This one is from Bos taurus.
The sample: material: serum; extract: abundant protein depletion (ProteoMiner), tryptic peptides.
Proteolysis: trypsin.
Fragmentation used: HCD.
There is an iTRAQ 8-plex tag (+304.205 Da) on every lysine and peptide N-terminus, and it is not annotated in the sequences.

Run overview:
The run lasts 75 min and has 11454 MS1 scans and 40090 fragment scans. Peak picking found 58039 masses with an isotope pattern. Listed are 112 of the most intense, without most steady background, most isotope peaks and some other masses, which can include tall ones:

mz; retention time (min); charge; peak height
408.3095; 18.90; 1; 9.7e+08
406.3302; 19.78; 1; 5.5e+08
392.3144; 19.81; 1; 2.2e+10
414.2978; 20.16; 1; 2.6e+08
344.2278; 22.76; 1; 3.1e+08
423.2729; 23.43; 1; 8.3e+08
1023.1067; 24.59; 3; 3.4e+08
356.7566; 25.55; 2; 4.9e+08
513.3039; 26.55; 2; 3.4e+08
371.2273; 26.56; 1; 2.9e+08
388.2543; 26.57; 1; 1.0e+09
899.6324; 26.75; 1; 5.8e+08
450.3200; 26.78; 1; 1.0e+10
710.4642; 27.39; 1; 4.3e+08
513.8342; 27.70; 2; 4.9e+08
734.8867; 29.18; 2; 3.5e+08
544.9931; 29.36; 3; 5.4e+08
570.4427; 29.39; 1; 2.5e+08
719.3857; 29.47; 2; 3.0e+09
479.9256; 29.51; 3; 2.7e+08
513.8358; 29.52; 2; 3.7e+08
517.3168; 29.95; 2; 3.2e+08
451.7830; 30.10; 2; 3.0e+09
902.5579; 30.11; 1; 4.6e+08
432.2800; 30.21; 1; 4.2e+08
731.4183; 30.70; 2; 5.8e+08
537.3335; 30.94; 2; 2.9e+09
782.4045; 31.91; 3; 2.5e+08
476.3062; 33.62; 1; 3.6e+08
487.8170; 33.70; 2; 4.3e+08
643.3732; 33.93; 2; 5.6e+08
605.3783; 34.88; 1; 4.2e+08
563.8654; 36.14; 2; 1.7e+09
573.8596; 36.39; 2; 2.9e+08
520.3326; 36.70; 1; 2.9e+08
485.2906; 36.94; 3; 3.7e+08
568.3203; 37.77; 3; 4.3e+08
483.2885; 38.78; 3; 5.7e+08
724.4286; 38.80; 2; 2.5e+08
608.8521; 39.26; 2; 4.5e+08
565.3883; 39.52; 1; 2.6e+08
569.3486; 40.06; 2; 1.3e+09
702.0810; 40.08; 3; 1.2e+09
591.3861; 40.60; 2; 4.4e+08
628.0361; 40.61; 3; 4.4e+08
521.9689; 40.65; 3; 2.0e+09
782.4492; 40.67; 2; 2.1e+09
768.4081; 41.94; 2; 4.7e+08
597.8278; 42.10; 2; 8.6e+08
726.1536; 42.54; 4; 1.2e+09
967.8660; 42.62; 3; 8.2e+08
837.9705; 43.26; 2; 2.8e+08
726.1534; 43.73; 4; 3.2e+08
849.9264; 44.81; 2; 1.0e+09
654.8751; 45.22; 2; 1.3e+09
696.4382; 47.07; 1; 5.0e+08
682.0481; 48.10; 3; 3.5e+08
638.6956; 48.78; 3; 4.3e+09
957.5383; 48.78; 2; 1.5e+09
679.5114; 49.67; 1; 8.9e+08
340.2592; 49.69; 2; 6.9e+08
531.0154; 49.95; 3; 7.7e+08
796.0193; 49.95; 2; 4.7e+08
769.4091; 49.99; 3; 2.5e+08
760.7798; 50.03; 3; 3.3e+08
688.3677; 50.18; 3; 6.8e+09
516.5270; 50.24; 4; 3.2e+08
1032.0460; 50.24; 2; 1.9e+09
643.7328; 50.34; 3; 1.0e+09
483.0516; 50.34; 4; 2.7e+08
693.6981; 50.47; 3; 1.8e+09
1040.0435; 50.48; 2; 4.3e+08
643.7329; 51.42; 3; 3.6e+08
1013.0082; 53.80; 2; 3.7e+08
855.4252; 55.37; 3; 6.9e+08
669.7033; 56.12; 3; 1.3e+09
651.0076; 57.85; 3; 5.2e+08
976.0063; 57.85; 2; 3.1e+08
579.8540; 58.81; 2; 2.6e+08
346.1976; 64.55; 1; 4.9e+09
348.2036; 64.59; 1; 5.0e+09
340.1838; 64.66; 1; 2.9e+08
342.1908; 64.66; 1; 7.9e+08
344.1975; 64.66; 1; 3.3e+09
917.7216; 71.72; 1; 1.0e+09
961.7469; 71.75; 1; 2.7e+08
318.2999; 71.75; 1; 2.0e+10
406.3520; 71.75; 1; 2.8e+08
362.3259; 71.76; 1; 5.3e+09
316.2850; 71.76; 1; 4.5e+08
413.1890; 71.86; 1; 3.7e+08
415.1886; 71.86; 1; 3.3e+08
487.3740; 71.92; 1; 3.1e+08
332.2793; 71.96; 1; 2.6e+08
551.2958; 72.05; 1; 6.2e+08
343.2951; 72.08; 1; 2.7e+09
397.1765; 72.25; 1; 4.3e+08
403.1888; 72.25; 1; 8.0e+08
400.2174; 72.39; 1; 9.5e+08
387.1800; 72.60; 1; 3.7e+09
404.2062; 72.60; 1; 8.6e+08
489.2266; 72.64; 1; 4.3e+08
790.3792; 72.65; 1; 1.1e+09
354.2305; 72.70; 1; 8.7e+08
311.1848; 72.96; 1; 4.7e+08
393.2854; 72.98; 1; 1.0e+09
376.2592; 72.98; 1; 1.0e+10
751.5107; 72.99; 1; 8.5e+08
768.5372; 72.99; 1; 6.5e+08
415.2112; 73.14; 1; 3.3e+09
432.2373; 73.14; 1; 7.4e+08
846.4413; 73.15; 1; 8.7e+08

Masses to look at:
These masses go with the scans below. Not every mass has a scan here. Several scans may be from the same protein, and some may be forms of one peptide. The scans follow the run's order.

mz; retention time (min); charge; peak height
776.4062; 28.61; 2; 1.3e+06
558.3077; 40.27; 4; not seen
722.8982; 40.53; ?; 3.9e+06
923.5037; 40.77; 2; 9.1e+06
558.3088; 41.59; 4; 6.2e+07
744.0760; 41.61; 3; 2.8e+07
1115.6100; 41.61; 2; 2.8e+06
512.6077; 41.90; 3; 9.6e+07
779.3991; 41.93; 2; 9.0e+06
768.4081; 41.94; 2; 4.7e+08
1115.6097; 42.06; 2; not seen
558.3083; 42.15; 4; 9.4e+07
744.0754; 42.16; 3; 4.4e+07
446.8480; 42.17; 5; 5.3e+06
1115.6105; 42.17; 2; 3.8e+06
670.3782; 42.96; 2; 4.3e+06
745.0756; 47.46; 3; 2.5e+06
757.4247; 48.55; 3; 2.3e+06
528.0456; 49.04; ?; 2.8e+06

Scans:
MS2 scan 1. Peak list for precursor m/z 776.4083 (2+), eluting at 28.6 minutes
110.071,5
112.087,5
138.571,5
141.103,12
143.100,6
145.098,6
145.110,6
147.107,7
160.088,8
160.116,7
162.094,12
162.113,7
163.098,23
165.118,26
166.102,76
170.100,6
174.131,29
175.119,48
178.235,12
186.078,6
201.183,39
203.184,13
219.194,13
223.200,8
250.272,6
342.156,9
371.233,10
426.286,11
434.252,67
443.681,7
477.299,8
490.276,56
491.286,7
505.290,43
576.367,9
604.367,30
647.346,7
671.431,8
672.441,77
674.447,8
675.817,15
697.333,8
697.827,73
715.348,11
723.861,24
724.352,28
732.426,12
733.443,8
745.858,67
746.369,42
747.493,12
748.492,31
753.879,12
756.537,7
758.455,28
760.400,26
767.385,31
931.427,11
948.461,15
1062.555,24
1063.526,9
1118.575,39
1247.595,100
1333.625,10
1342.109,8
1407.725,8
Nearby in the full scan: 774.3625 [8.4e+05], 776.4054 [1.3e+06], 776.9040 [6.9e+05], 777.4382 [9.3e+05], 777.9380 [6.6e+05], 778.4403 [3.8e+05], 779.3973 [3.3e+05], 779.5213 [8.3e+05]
Peptide call: EAVQGASDLW(+15.99)R
Chance of being right: 0.50
From: Serum amyloid A-4 protein (SAA4, Q32L76, Bos taurus), if the peptide is right
Ion assignments: 434.252 is b1; 490.276 is y3; 175.119 is y1; 505.290 is b2; 1118.575 is y10; 604.367 is b3; 1062.555 is b8; 948.461 is y8; 732.426 is b4; 931.427 is y8-17; 576.367 is a3; 477.299 is a2; 112.087 is Imm-R-17

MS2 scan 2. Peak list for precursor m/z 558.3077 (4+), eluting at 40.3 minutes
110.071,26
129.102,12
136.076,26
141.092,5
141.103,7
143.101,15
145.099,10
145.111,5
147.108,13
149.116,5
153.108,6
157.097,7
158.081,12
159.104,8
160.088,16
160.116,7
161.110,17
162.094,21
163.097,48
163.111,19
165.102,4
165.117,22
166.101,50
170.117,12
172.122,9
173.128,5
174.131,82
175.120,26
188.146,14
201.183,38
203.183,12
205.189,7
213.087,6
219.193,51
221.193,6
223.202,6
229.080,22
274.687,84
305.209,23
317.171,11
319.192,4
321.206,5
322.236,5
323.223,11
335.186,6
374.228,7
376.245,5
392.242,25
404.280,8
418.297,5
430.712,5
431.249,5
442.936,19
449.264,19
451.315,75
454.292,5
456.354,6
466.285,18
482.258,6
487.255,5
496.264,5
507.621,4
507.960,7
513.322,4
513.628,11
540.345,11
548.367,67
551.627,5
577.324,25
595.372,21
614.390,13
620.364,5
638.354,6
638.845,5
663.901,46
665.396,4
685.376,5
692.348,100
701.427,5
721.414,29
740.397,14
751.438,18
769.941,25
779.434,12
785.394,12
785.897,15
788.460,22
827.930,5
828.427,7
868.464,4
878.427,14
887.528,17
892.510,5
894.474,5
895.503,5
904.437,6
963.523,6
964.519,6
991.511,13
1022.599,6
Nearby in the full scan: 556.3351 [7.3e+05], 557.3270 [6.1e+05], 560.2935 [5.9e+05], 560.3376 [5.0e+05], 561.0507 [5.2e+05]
Peptide call: SGQDPDHFRPAGLPK
Chance of being right: 0.99
From: Serum amyloid A-4 protein (SAA4, Q32L76, Bos taurus)
Ion assignments: 692.348 is b4; 274.687 is y2^2+; 451.315 is y1; 548.367 is y2; 663.901 is y9^2+; 721.414 is y10^2+; 110.071 is Imm-H; 577.324 is b3; 392.242 is b1; 769.941 is y11^2+; 595.372 is y8^2+; 449.264 is b2; 442.936 is y9^3+; 785.897 is b12^2+ isotope; 785.394 is b12^2+; 513.628 is y11^3+; 904.437 is b6; 431.249 is b2-18; 513.322 is y7-17^2+

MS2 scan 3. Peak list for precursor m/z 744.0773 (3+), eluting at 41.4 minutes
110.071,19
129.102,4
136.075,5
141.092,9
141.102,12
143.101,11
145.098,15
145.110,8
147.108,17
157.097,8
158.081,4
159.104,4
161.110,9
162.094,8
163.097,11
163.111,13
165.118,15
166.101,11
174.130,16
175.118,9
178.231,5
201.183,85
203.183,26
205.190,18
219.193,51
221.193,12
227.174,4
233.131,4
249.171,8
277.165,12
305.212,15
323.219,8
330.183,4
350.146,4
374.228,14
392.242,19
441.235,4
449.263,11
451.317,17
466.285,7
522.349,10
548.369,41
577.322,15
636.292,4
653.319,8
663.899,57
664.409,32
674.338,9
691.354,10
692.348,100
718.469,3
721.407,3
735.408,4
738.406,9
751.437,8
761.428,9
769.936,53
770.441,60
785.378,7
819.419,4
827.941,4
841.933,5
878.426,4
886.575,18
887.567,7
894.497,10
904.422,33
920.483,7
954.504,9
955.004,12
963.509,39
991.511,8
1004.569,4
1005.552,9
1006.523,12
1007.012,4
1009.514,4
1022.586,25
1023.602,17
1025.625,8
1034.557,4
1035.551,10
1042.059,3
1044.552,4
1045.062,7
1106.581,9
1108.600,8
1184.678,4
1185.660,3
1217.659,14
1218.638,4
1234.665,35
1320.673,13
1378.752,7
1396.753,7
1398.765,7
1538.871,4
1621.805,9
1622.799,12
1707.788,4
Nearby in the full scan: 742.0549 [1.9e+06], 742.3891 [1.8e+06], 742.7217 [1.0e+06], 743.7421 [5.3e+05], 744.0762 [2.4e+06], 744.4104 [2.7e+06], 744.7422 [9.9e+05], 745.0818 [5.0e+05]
Same neutral mass as scan 2, at another charge. Shared peaks include scan 2's b4, b6, b12^2+, y1, y2, y9^2+, y10^2+ and y11^2+.
Peptide call: SGQDPDHFRPAGLPK
Chance of being right: 0.99
From: Serum amyloid A-4 protein (SAA4, Q32L76, Bos taurus)
Ion assignments: 692.348 is b4; 770.441 is y11^2+ isotope; 663.899 is y9^2+; 769.936 is y11^2+; 548.369 is y2; 904.422 is b6; 392.242 is b1; 110.071 is Imm-H; 886.575 is y6; 451.317 is y1; 305.212 is tag ion; 577.322 is b3; 449.263 is b2; 674.338 is b4-18; 738.406 is precursor-17^3+; 761.428 is y11-17^2+; 1025.625 is y7-17; 785.378 is b12^2+; 841.933 is b13^2+; 350.146 is int PDH; 1538.871 is y11; 441.235 is int HFR; 721.407 is y10^2+; 718.469 is y4

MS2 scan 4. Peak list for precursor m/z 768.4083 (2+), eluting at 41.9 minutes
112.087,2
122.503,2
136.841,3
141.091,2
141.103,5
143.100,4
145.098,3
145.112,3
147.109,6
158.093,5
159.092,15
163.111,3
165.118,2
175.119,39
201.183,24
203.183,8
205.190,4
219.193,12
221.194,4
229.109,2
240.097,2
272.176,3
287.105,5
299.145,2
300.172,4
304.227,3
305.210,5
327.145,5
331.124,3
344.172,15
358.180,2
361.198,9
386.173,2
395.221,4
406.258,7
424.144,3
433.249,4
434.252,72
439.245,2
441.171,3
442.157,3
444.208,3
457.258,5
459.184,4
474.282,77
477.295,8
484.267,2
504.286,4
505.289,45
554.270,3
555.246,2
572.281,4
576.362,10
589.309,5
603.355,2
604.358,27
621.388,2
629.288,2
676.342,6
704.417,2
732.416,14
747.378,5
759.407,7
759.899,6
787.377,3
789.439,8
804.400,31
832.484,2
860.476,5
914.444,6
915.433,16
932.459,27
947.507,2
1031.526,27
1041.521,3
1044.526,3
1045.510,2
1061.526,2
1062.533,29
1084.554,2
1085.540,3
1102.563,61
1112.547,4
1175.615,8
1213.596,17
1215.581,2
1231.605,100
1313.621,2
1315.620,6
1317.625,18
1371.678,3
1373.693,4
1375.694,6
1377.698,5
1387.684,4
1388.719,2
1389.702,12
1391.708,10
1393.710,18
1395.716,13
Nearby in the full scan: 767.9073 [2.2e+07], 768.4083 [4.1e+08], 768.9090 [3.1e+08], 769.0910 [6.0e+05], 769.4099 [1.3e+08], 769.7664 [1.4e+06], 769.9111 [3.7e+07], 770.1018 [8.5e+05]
Peptide call: EAVQGASDLWR
Chance of being right: 0.99
From: Serum amyloid A-4 protein (SAA4, Q32L76, Bos taurus)
Ion assignments: 474.282 is y3; 434.252 is b1; 1102.563 is y10; 505.289 is b2; 175.119 is y1; 804.400 is y7; 1062.533 is b8; 932.459 is y8; 1031.526 is y9; 604.358 is b3; 915.433 is y8-17; 159.092 is Imm-W; 344.172 is y2-17; 732.416 is b4; 576.362 is a3; 361.198 is y2; 477.295 is a2; 789.439 is b5; 1175.615 is b9; 406.258 is a1; 759.407 is precursor-18^2+; 759.899 is precursor-17^2+; 676.342 is y5; 914.444 is y8-18; 747.378 is y6; 860.476 is b6; 158.093 is y1-17; 589.309 is y4; 457.258 is y3-17; 305.210 is tag ion; 572.281 is y4-17; 300.172 is int LW; 1085.540 is y10-17; 787.377 is y7-17; 1044.526 is b8-18; 272.176 is int LW-28; 331.124 is int GASD; 1084.554 is y10-18; 112.087 is Imm-R-17; 1045.510 is b8-17; 947.507 is b7; 832.484 is a6

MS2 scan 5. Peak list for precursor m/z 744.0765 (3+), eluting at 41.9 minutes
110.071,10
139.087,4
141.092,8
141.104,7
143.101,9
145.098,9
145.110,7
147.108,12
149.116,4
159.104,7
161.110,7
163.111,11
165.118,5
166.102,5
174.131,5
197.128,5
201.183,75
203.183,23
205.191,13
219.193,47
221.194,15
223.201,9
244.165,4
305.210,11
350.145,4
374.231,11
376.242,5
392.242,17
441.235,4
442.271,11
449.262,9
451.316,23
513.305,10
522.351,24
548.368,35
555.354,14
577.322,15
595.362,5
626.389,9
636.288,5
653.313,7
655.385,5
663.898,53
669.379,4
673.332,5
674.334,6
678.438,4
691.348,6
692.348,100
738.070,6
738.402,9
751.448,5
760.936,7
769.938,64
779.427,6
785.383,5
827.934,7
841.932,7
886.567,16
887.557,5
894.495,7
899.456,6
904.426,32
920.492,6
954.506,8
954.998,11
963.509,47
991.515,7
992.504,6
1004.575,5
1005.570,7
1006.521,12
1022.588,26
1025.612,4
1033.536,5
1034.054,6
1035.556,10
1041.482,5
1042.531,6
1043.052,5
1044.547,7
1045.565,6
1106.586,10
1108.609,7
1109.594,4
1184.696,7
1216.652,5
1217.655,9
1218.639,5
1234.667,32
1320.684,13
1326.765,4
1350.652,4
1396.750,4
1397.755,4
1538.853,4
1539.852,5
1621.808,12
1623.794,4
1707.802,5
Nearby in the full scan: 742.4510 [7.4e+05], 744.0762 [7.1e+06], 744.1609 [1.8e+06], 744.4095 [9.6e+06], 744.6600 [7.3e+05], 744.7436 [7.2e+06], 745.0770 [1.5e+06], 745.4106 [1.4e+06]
Same precursor as scan 3 and at about the same time. Recurring here: scan 3's b12^2+, b13^2+, y1, y2, y6, y9^2+, y11 and y11^2+.
Peptide call: SGQDPDHFRPAGLPK
Chance of being right: 0.99
From: Serum amyloid A-4 protein (SAA4, Q32L76, Bos taurus)
Ion assignments: 692.348 is b4; 769.938 is y11^2+; 663.898 is y9^2+; 548.368 is y2; 904.426 is b6; 451.316 is y1; 392.242 is b1; 886.567 is y6; 577.322 is b3; 305.210 is tag ion; 110.071 is Imm-H; 449.262 is b2; 738.402 is precursor-17^3+; 760.936 is y11-18^2+; 653.313 is int PDHFR; 841.932 is b13^2+; 674.334 is b4-18; 738.070 is precursor-18^3+; 595.362 is y8^2+; 1539.852 is y11 isotope; 1041.482 is b7; 655.385 is y9-17^2+; 785.383 is b12^2+; 1538.853 is y11; 441.235 is int HFR; 350.145 is int PDH

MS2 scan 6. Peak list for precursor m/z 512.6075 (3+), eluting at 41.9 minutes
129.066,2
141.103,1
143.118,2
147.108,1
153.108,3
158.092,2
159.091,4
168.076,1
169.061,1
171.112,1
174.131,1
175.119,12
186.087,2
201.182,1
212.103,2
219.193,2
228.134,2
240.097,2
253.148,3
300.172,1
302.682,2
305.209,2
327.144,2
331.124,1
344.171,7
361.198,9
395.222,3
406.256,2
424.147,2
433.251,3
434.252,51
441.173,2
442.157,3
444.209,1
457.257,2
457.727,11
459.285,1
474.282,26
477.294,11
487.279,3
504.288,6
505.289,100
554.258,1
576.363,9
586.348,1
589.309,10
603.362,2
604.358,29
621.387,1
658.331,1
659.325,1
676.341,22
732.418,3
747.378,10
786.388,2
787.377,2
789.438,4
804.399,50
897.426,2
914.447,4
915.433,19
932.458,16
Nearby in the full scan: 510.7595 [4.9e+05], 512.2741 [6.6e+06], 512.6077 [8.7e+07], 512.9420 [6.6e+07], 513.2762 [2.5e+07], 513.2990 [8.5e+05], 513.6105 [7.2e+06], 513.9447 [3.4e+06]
Same neutral mass as scan 4, in a different charge state and at about the same time. Recurring here: scan 4's y1, y2, y3, y4, y5, y6, y7 and y8.
Peptide call: EAVQGASDLWR
Chance of being right: 0.99
From: Serum amyloid A-4 protein (SAA4, Q32L76, Bos taurus)
Ion assignments: 505.289 is b2; 434.252 is b1; 804.399 is y7; 604.358 is b3; 474.282 is y3; 676.341 is y5; 915.433 is y8-17; 932.458 is y8; 175.119 is y1; 457.727 is y8-18^2+; 477.294 is a2; 589.309 is y4; 747.378 is y6; 576.363 is a3; 361.198 is y2; 344.171 is y2-17; 789.438 is b5; 159.091 is Imm-W; 914.447 is y8-18; 487.279 is b2-18; 732.418 is b4; 129.066 is int GA; 186.087 is int QG; 158.092 is y1-17; 406.256 is a1; 786.388 is y7-18; 787.377 is y7-17; 228.134 is int VQ; 143.118 is int AV-28; 457.257 is y3-17; 331.124 is int GASD; 586.348 is b3-18; 300.172 is int LW; 658.331 is y5-18; 171.112 is int AV

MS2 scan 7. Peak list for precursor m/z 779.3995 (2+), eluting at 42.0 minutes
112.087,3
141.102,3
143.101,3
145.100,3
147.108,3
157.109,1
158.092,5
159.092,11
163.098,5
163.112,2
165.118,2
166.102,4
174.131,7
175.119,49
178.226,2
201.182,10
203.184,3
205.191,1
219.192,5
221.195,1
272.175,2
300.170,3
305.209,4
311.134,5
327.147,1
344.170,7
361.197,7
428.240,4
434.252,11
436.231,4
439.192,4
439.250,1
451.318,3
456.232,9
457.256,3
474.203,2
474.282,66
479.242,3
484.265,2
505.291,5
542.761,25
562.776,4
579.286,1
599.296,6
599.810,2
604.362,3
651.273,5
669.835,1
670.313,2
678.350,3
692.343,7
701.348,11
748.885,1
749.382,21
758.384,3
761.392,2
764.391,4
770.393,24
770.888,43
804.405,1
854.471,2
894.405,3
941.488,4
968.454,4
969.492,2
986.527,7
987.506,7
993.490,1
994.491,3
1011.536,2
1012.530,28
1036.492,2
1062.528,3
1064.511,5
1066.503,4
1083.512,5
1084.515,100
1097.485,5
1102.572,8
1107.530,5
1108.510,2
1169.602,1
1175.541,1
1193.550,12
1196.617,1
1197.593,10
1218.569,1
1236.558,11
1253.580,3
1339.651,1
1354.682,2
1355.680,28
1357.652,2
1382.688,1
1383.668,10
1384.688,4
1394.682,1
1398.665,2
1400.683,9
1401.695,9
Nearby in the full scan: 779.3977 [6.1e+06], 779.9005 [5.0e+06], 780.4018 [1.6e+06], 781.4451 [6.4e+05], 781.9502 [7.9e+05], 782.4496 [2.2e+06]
Peptide call: no reliable match

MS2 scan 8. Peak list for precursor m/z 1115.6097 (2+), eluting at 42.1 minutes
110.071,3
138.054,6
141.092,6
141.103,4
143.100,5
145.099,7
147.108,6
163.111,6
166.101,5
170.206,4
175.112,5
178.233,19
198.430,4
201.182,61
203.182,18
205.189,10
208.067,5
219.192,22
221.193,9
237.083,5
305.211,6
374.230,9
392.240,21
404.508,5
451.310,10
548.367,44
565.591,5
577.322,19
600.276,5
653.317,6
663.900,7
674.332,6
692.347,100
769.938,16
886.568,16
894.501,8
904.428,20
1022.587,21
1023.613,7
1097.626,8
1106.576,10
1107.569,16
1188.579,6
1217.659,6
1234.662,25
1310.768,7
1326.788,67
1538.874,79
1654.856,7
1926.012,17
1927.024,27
The same neutral mass as scan 5, in a different charge state and at about the same time. Shared peaks include scan 5's b4, b6, y1, y2, y6, y9^2+, y11 and y11^2+.
Peptide call: SGQDPDHFRPAGLPK
Chance of being right: 0.99
From: Serum amyloid A-4 protein (SAA4, Q32L76, Bos taurus)
Ion assignments: 692.347 is b4; 1538.874 is y11; 1326.788 is y9; 548.367 is y2; 392.240 is b1; 904.428 is b6; 577.322 is b3; 886.568 is y6; 769.938 is y11^2+; 451.310 is y1; 663.900 is y9^2+; 305.211 is tag ion; 674.332 is b4-18; 653.317 is int PDHFR; 110.071 is Imm-H

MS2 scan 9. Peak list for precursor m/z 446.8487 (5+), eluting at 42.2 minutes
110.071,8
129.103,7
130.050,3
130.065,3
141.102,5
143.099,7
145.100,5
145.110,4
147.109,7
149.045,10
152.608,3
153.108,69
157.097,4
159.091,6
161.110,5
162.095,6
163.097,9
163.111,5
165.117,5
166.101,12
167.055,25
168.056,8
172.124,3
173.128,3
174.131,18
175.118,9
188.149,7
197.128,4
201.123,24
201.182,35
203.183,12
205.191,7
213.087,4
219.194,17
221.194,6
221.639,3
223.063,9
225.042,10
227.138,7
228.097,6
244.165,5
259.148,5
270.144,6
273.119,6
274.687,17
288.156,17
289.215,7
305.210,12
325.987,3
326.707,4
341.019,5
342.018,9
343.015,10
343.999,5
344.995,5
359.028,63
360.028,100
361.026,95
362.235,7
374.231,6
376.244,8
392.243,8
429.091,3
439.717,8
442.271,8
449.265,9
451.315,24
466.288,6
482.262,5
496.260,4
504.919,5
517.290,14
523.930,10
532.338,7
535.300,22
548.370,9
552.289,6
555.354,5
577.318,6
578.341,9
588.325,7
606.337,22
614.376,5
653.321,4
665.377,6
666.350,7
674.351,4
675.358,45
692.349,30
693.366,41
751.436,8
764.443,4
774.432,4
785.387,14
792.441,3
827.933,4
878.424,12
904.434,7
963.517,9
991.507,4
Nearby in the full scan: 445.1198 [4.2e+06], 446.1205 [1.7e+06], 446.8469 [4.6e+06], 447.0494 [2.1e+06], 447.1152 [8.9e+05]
The same neutral mass as scan 5, at another charge and at about the same time. The peaks in common include scan 5's b1, b2, b3, b4, b6, b12^2+, y1 and y2.
Peptide call: SGQDPDHFRPAGLPK
Chance of being right: 0.90
From: Serum amyloid A-4 protein (SAA4, Q32L76, Bos taurus)
Ion assignments: 692.349 is b4; 451.315 is y1; 274.687 is y2^2+; 785.387 is b12^2+; 305.210 is tag ion; 523.930 is b12^3+; 548.370 is y2; 449.265 is b2; 392.243 is b1; 110.071 is Imm-H; 904.434 is b6; 577.318 is b3; 504.919 is b11^3+

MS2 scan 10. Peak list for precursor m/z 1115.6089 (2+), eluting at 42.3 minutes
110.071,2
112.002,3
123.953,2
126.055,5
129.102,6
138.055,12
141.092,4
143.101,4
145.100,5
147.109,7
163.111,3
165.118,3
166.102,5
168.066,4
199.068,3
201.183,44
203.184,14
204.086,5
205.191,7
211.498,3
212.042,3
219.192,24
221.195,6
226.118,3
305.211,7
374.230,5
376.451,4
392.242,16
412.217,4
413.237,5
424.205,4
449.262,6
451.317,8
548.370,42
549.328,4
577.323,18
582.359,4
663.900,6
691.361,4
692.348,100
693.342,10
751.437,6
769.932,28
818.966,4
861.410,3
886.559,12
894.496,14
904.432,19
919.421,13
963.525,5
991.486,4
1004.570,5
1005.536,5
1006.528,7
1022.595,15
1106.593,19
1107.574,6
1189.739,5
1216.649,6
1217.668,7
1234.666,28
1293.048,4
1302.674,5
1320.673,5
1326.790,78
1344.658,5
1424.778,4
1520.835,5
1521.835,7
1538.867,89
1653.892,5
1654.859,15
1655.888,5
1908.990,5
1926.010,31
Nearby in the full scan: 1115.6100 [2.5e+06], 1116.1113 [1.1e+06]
The same neutral mass as scan 2, at another charge, but 2 min later. Shared peaks include that scan's b2, b3, b4, b6, y1, y2, y9^2+ and y11^2+.
Peptide call: SGQDPDHFRPAGLPK
Chance of being right: 0.99
From: Serum amyloid A-4 protein (SAA4, Q32L76, Bos taurus)
Ion assignments: 692.348 is b4; 1538.867 is y11; 1326.790 is y9; 548.370 is y2; 769.932 is y11^2+; 904.432 is b6; 1106.593 is precursor-18^2+; 577.323 is b3; 392.242 is b1; 886.559 is y6; 451.317 is y1; 305.211 is tag ion; 1521.835 is y11-17; 449.262 is b2; 663.900 is y9^2+; 1189.739 is y8; 1344.658 is b9; 1653.892 is y12; 549.328 is a3; 1424.778 is y10-17; 226.118 is int PAG; 110.071 is Imm-H

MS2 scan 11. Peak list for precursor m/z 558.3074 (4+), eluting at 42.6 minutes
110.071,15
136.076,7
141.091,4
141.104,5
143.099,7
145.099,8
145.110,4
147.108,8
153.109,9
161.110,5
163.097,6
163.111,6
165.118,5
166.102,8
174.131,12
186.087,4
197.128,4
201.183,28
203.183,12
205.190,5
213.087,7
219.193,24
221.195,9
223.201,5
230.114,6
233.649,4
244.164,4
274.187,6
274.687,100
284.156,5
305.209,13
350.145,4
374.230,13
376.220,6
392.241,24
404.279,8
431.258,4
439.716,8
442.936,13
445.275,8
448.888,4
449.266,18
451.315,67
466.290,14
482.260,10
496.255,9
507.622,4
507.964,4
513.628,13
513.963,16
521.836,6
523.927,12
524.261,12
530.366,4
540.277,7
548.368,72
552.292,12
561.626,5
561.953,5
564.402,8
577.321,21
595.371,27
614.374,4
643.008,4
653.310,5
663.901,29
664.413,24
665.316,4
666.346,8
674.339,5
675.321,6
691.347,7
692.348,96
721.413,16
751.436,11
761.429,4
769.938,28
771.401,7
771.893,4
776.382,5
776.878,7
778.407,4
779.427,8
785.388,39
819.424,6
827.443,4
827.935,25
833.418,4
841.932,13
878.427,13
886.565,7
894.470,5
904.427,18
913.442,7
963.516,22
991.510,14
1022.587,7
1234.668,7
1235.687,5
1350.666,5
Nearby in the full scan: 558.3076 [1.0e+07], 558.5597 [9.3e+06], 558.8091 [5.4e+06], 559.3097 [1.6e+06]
The same precursor as scan 2, but 2 min later. Shared peaks include that scan's y2, y2^2+, y8^2+, y9^2+, y9^3+, y10^2+, y11^2+ and y11^3+.
Peptide call: SGQDPDHFRPAGLPK
Chance of being right: 0.99
From: Serum amyloid A-4 protein (SAA4, Q32L76, Bos taurus)
Ion assignments: 274.687 is y2^2+; 692.348 is b4; 548.368 is y2; 451.315 is y1; 785.388 is b12^2+; 663.901 is y9^2+; 769.938 is y11^2+; 595.371 is y8^2+; 392.241 is b1; 577.321 is b3; 904.427 is b6; 449.266 is b2; 513.963 is y11^3+ isotope; 721.413 is y10^2+; 110.071 is Imm-H; 841.932 is b13^2+; 513.628 is y11^3+; 442.936 is y9^3+; 305.209 is tag ion; 524.261 is b12^3+ isotope; 523.927 is b12^3+; 771.401 is b5-18; 886.565 is y6; 213.087 is int DP; 776.878 is b12-17^2+; 521.836 is y7^2+; 675.321 is b4-17; 776.382 is b12-18^2+; 653.310 is int PDHFR; 674.339 is b4-18; 561.626 is b13^3+; 431.258 is b2-18; 448.888 is b9^3+; 186.087 is int GQ; 350.145 is int PDH; 761.429 is y11-17^2+; 833.418 is b13-17^2+; 827.443 is y12^2+

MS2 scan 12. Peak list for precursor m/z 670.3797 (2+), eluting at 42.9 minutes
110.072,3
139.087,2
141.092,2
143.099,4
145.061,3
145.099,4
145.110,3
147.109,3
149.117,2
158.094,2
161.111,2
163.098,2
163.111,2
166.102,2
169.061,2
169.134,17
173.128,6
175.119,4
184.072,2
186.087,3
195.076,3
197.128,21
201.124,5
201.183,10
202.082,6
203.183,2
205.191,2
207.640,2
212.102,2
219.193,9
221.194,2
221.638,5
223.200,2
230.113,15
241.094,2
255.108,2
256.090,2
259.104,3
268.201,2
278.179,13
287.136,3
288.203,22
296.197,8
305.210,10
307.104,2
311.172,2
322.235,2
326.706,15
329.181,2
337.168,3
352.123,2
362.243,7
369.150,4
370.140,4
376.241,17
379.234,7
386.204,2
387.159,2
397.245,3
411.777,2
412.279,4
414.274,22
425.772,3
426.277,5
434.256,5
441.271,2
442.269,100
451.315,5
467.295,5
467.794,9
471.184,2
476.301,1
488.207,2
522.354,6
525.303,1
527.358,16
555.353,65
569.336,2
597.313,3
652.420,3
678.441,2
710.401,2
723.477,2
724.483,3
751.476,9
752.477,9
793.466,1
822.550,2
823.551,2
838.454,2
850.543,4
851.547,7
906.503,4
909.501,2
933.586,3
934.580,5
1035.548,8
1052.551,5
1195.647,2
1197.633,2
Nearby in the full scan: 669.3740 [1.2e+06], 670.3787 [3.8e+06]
Peptide call: EYLQVDLR
Chance of being right: 0.90
From: Neuropilin (NRP2, E1BEL6, Bos taurus)
Ion assignments: 288.203 is y2; 305.210 is tag ion; 1052.551 is b6; 434.256 is b1; 175.119 is y1; 906.503 is y7; 597.313 is b2; 838.454 is b4; 710.401 is b3; 386.204 is y3-17; 158.094 is y1-17

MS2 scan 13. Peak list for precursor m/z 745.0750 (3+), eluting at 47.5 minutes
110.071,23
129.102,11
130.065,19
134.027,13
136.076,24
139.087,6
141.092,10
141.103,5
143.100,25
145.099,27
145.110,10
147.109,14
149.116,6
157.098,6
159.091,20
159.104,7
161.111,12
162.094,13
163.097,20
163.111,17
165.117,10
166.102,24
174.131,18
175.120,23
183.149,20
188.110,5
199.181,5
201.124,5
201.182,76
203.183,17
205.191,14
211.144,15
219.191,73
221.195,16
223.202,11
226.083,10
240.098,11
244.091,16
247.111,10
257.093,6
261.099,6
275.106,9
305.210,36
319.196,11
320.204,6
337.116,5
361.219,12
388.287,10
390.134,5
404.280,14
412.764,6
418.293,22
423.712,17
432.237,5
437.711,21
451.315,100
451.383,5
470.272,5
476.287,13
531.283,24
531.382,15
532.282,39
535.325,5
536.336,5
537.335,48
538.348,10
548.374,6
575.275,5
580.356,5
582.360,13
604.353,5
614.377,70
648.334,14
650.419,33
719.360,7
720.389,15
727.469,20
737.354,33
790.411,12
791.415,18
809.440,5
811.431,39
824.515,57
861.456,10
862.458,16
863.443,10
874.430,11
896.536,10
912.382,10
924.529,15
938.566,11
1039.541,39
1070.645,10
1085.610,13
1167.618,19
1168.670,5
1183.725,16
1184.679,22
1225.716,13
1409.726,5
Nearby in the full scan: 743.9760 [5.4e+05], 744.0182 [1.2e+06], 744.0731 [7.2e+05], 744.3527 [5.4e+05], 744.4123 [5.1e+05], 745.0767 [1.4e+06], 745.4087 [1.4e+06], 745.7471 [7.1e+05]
Peptide call: no confident match

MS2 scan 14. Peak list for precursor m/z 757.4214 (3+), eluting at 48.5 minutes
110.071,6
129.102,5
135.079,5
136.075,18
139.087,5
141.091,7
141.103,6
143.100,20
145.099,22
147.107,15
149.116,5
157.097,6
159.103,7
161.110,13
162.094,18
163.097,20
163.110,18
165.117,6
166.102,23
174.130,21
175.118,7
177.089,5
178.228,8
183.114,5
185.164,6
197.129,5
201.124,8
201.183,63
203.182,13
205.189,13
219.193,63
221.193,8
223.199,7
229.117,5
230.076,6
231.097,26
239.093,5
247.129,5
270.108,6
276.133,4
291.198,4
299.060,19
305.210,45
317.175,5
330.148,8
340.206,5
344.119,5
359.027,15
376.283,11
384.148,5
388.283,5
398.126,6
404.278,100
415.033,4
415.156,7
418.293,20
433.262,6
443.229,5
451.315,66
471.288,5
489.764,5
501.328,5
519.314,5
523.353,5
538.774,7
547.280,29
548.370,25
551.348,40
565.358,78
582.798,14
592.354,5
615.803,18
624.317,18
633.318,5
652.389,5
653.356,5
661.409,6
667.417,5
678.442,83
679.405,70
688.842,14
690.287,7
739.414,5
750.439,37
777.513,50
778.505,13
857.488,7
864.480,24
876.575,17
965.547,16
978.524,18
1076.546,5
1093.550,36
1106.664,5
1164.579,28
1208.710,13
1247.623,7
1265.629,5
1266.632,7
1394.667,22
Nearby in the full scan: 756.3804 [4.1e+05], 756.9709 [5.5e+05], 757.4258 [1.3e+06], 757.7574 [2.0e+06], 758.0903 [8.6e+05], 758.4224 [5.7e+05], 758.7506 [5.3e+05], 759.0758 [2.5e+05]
Peptide call: VFQANNDATEVVLNK
Chance of being right: 0.99
From: Neuropilin (NRP2, E1BEL6, Bos taurus)
Ion assignments: 404.278 is b1; 678.442 is y3; 565.358 is y2; 679.405 is b3; 451.315 is y1; 777.513 is y4; 305.210 is tag ion; 551.348 is b2; 750.439 is b4; 1093.550 is b7; 1164.579 is b8; 231.097 is int TE; 864.480 is b5; 1394.667 is b10; 978.524 is b6; 876.575 is y5; 376.283 is a1; 201.124 is int EV-28; 1247.623 is b9-18; 415.156 is int ANND; 1266.632 is b9 isotope; 661.409 is y3-17; 230.076 is int ND; 523.353 is a2; 344.119 is int NND; 229.117 is int EV; 1265.629 is b9; 1106.664 is y7; 276.133 is int FQ

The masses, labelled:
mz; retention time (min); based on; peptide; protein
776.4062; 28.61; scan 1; EAVQGASDLW(+15.99)R (uncertain); SAA4, if the peptide is right
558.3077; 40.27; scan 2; SGQDPDHFRPAGLPK; SAA4
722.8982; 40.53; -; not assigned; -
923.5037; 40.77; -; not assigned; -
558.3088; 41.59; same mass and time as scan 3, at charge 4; SGQDPDHFRPAGLPK; SAA4
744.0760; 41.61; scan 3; SGQDPDHFRPAGLPK; SAA4
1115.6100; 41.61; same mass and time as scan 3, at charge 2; SGQDPDHFRPAGLPK; SAA4
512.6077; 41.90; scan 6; EAVQGASDLWR; SAA4
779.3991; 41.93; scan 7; not assigned; -
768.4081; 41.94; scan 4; EAVQGASDLWR; SAA4
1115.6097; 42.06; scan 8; SGQDPDHFRPAGLPK; SAA4
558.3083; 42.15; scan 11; SGQDPDHFRPAGLPK; SAA4
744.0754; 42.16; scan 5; SGQDPDHFRPAGLPK; SAA4
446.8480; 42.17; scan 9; SGQDPDHFRPAGLPK; SAA4
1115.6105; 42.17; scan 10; SGQDPDHFRPAGLPK; SAA4
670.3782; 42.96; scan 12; EYLQVDLR; NRP2
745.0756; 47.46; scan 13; not assigned; -
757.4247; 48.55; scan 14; VFQANNDATEVVLNK; NRP2
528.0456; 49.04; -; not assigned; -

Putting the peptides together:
- Scans 2, 3, 4, 5, 6, 8, 9, 10 and 11: 2 peptides of Serum amyloid A-4 protein (SAA4, Q32L76, Bos taurus). These scans cover residues 27-37 and 113-127 of its 129 residues. Scan 1 may belong here too.
- Scans 12 and 14: 2 peptides of Neuropilin (NRP2, E1BEL6, Bos taurus). These scans cover residues 327-334 and 383-397 of its 931 residues.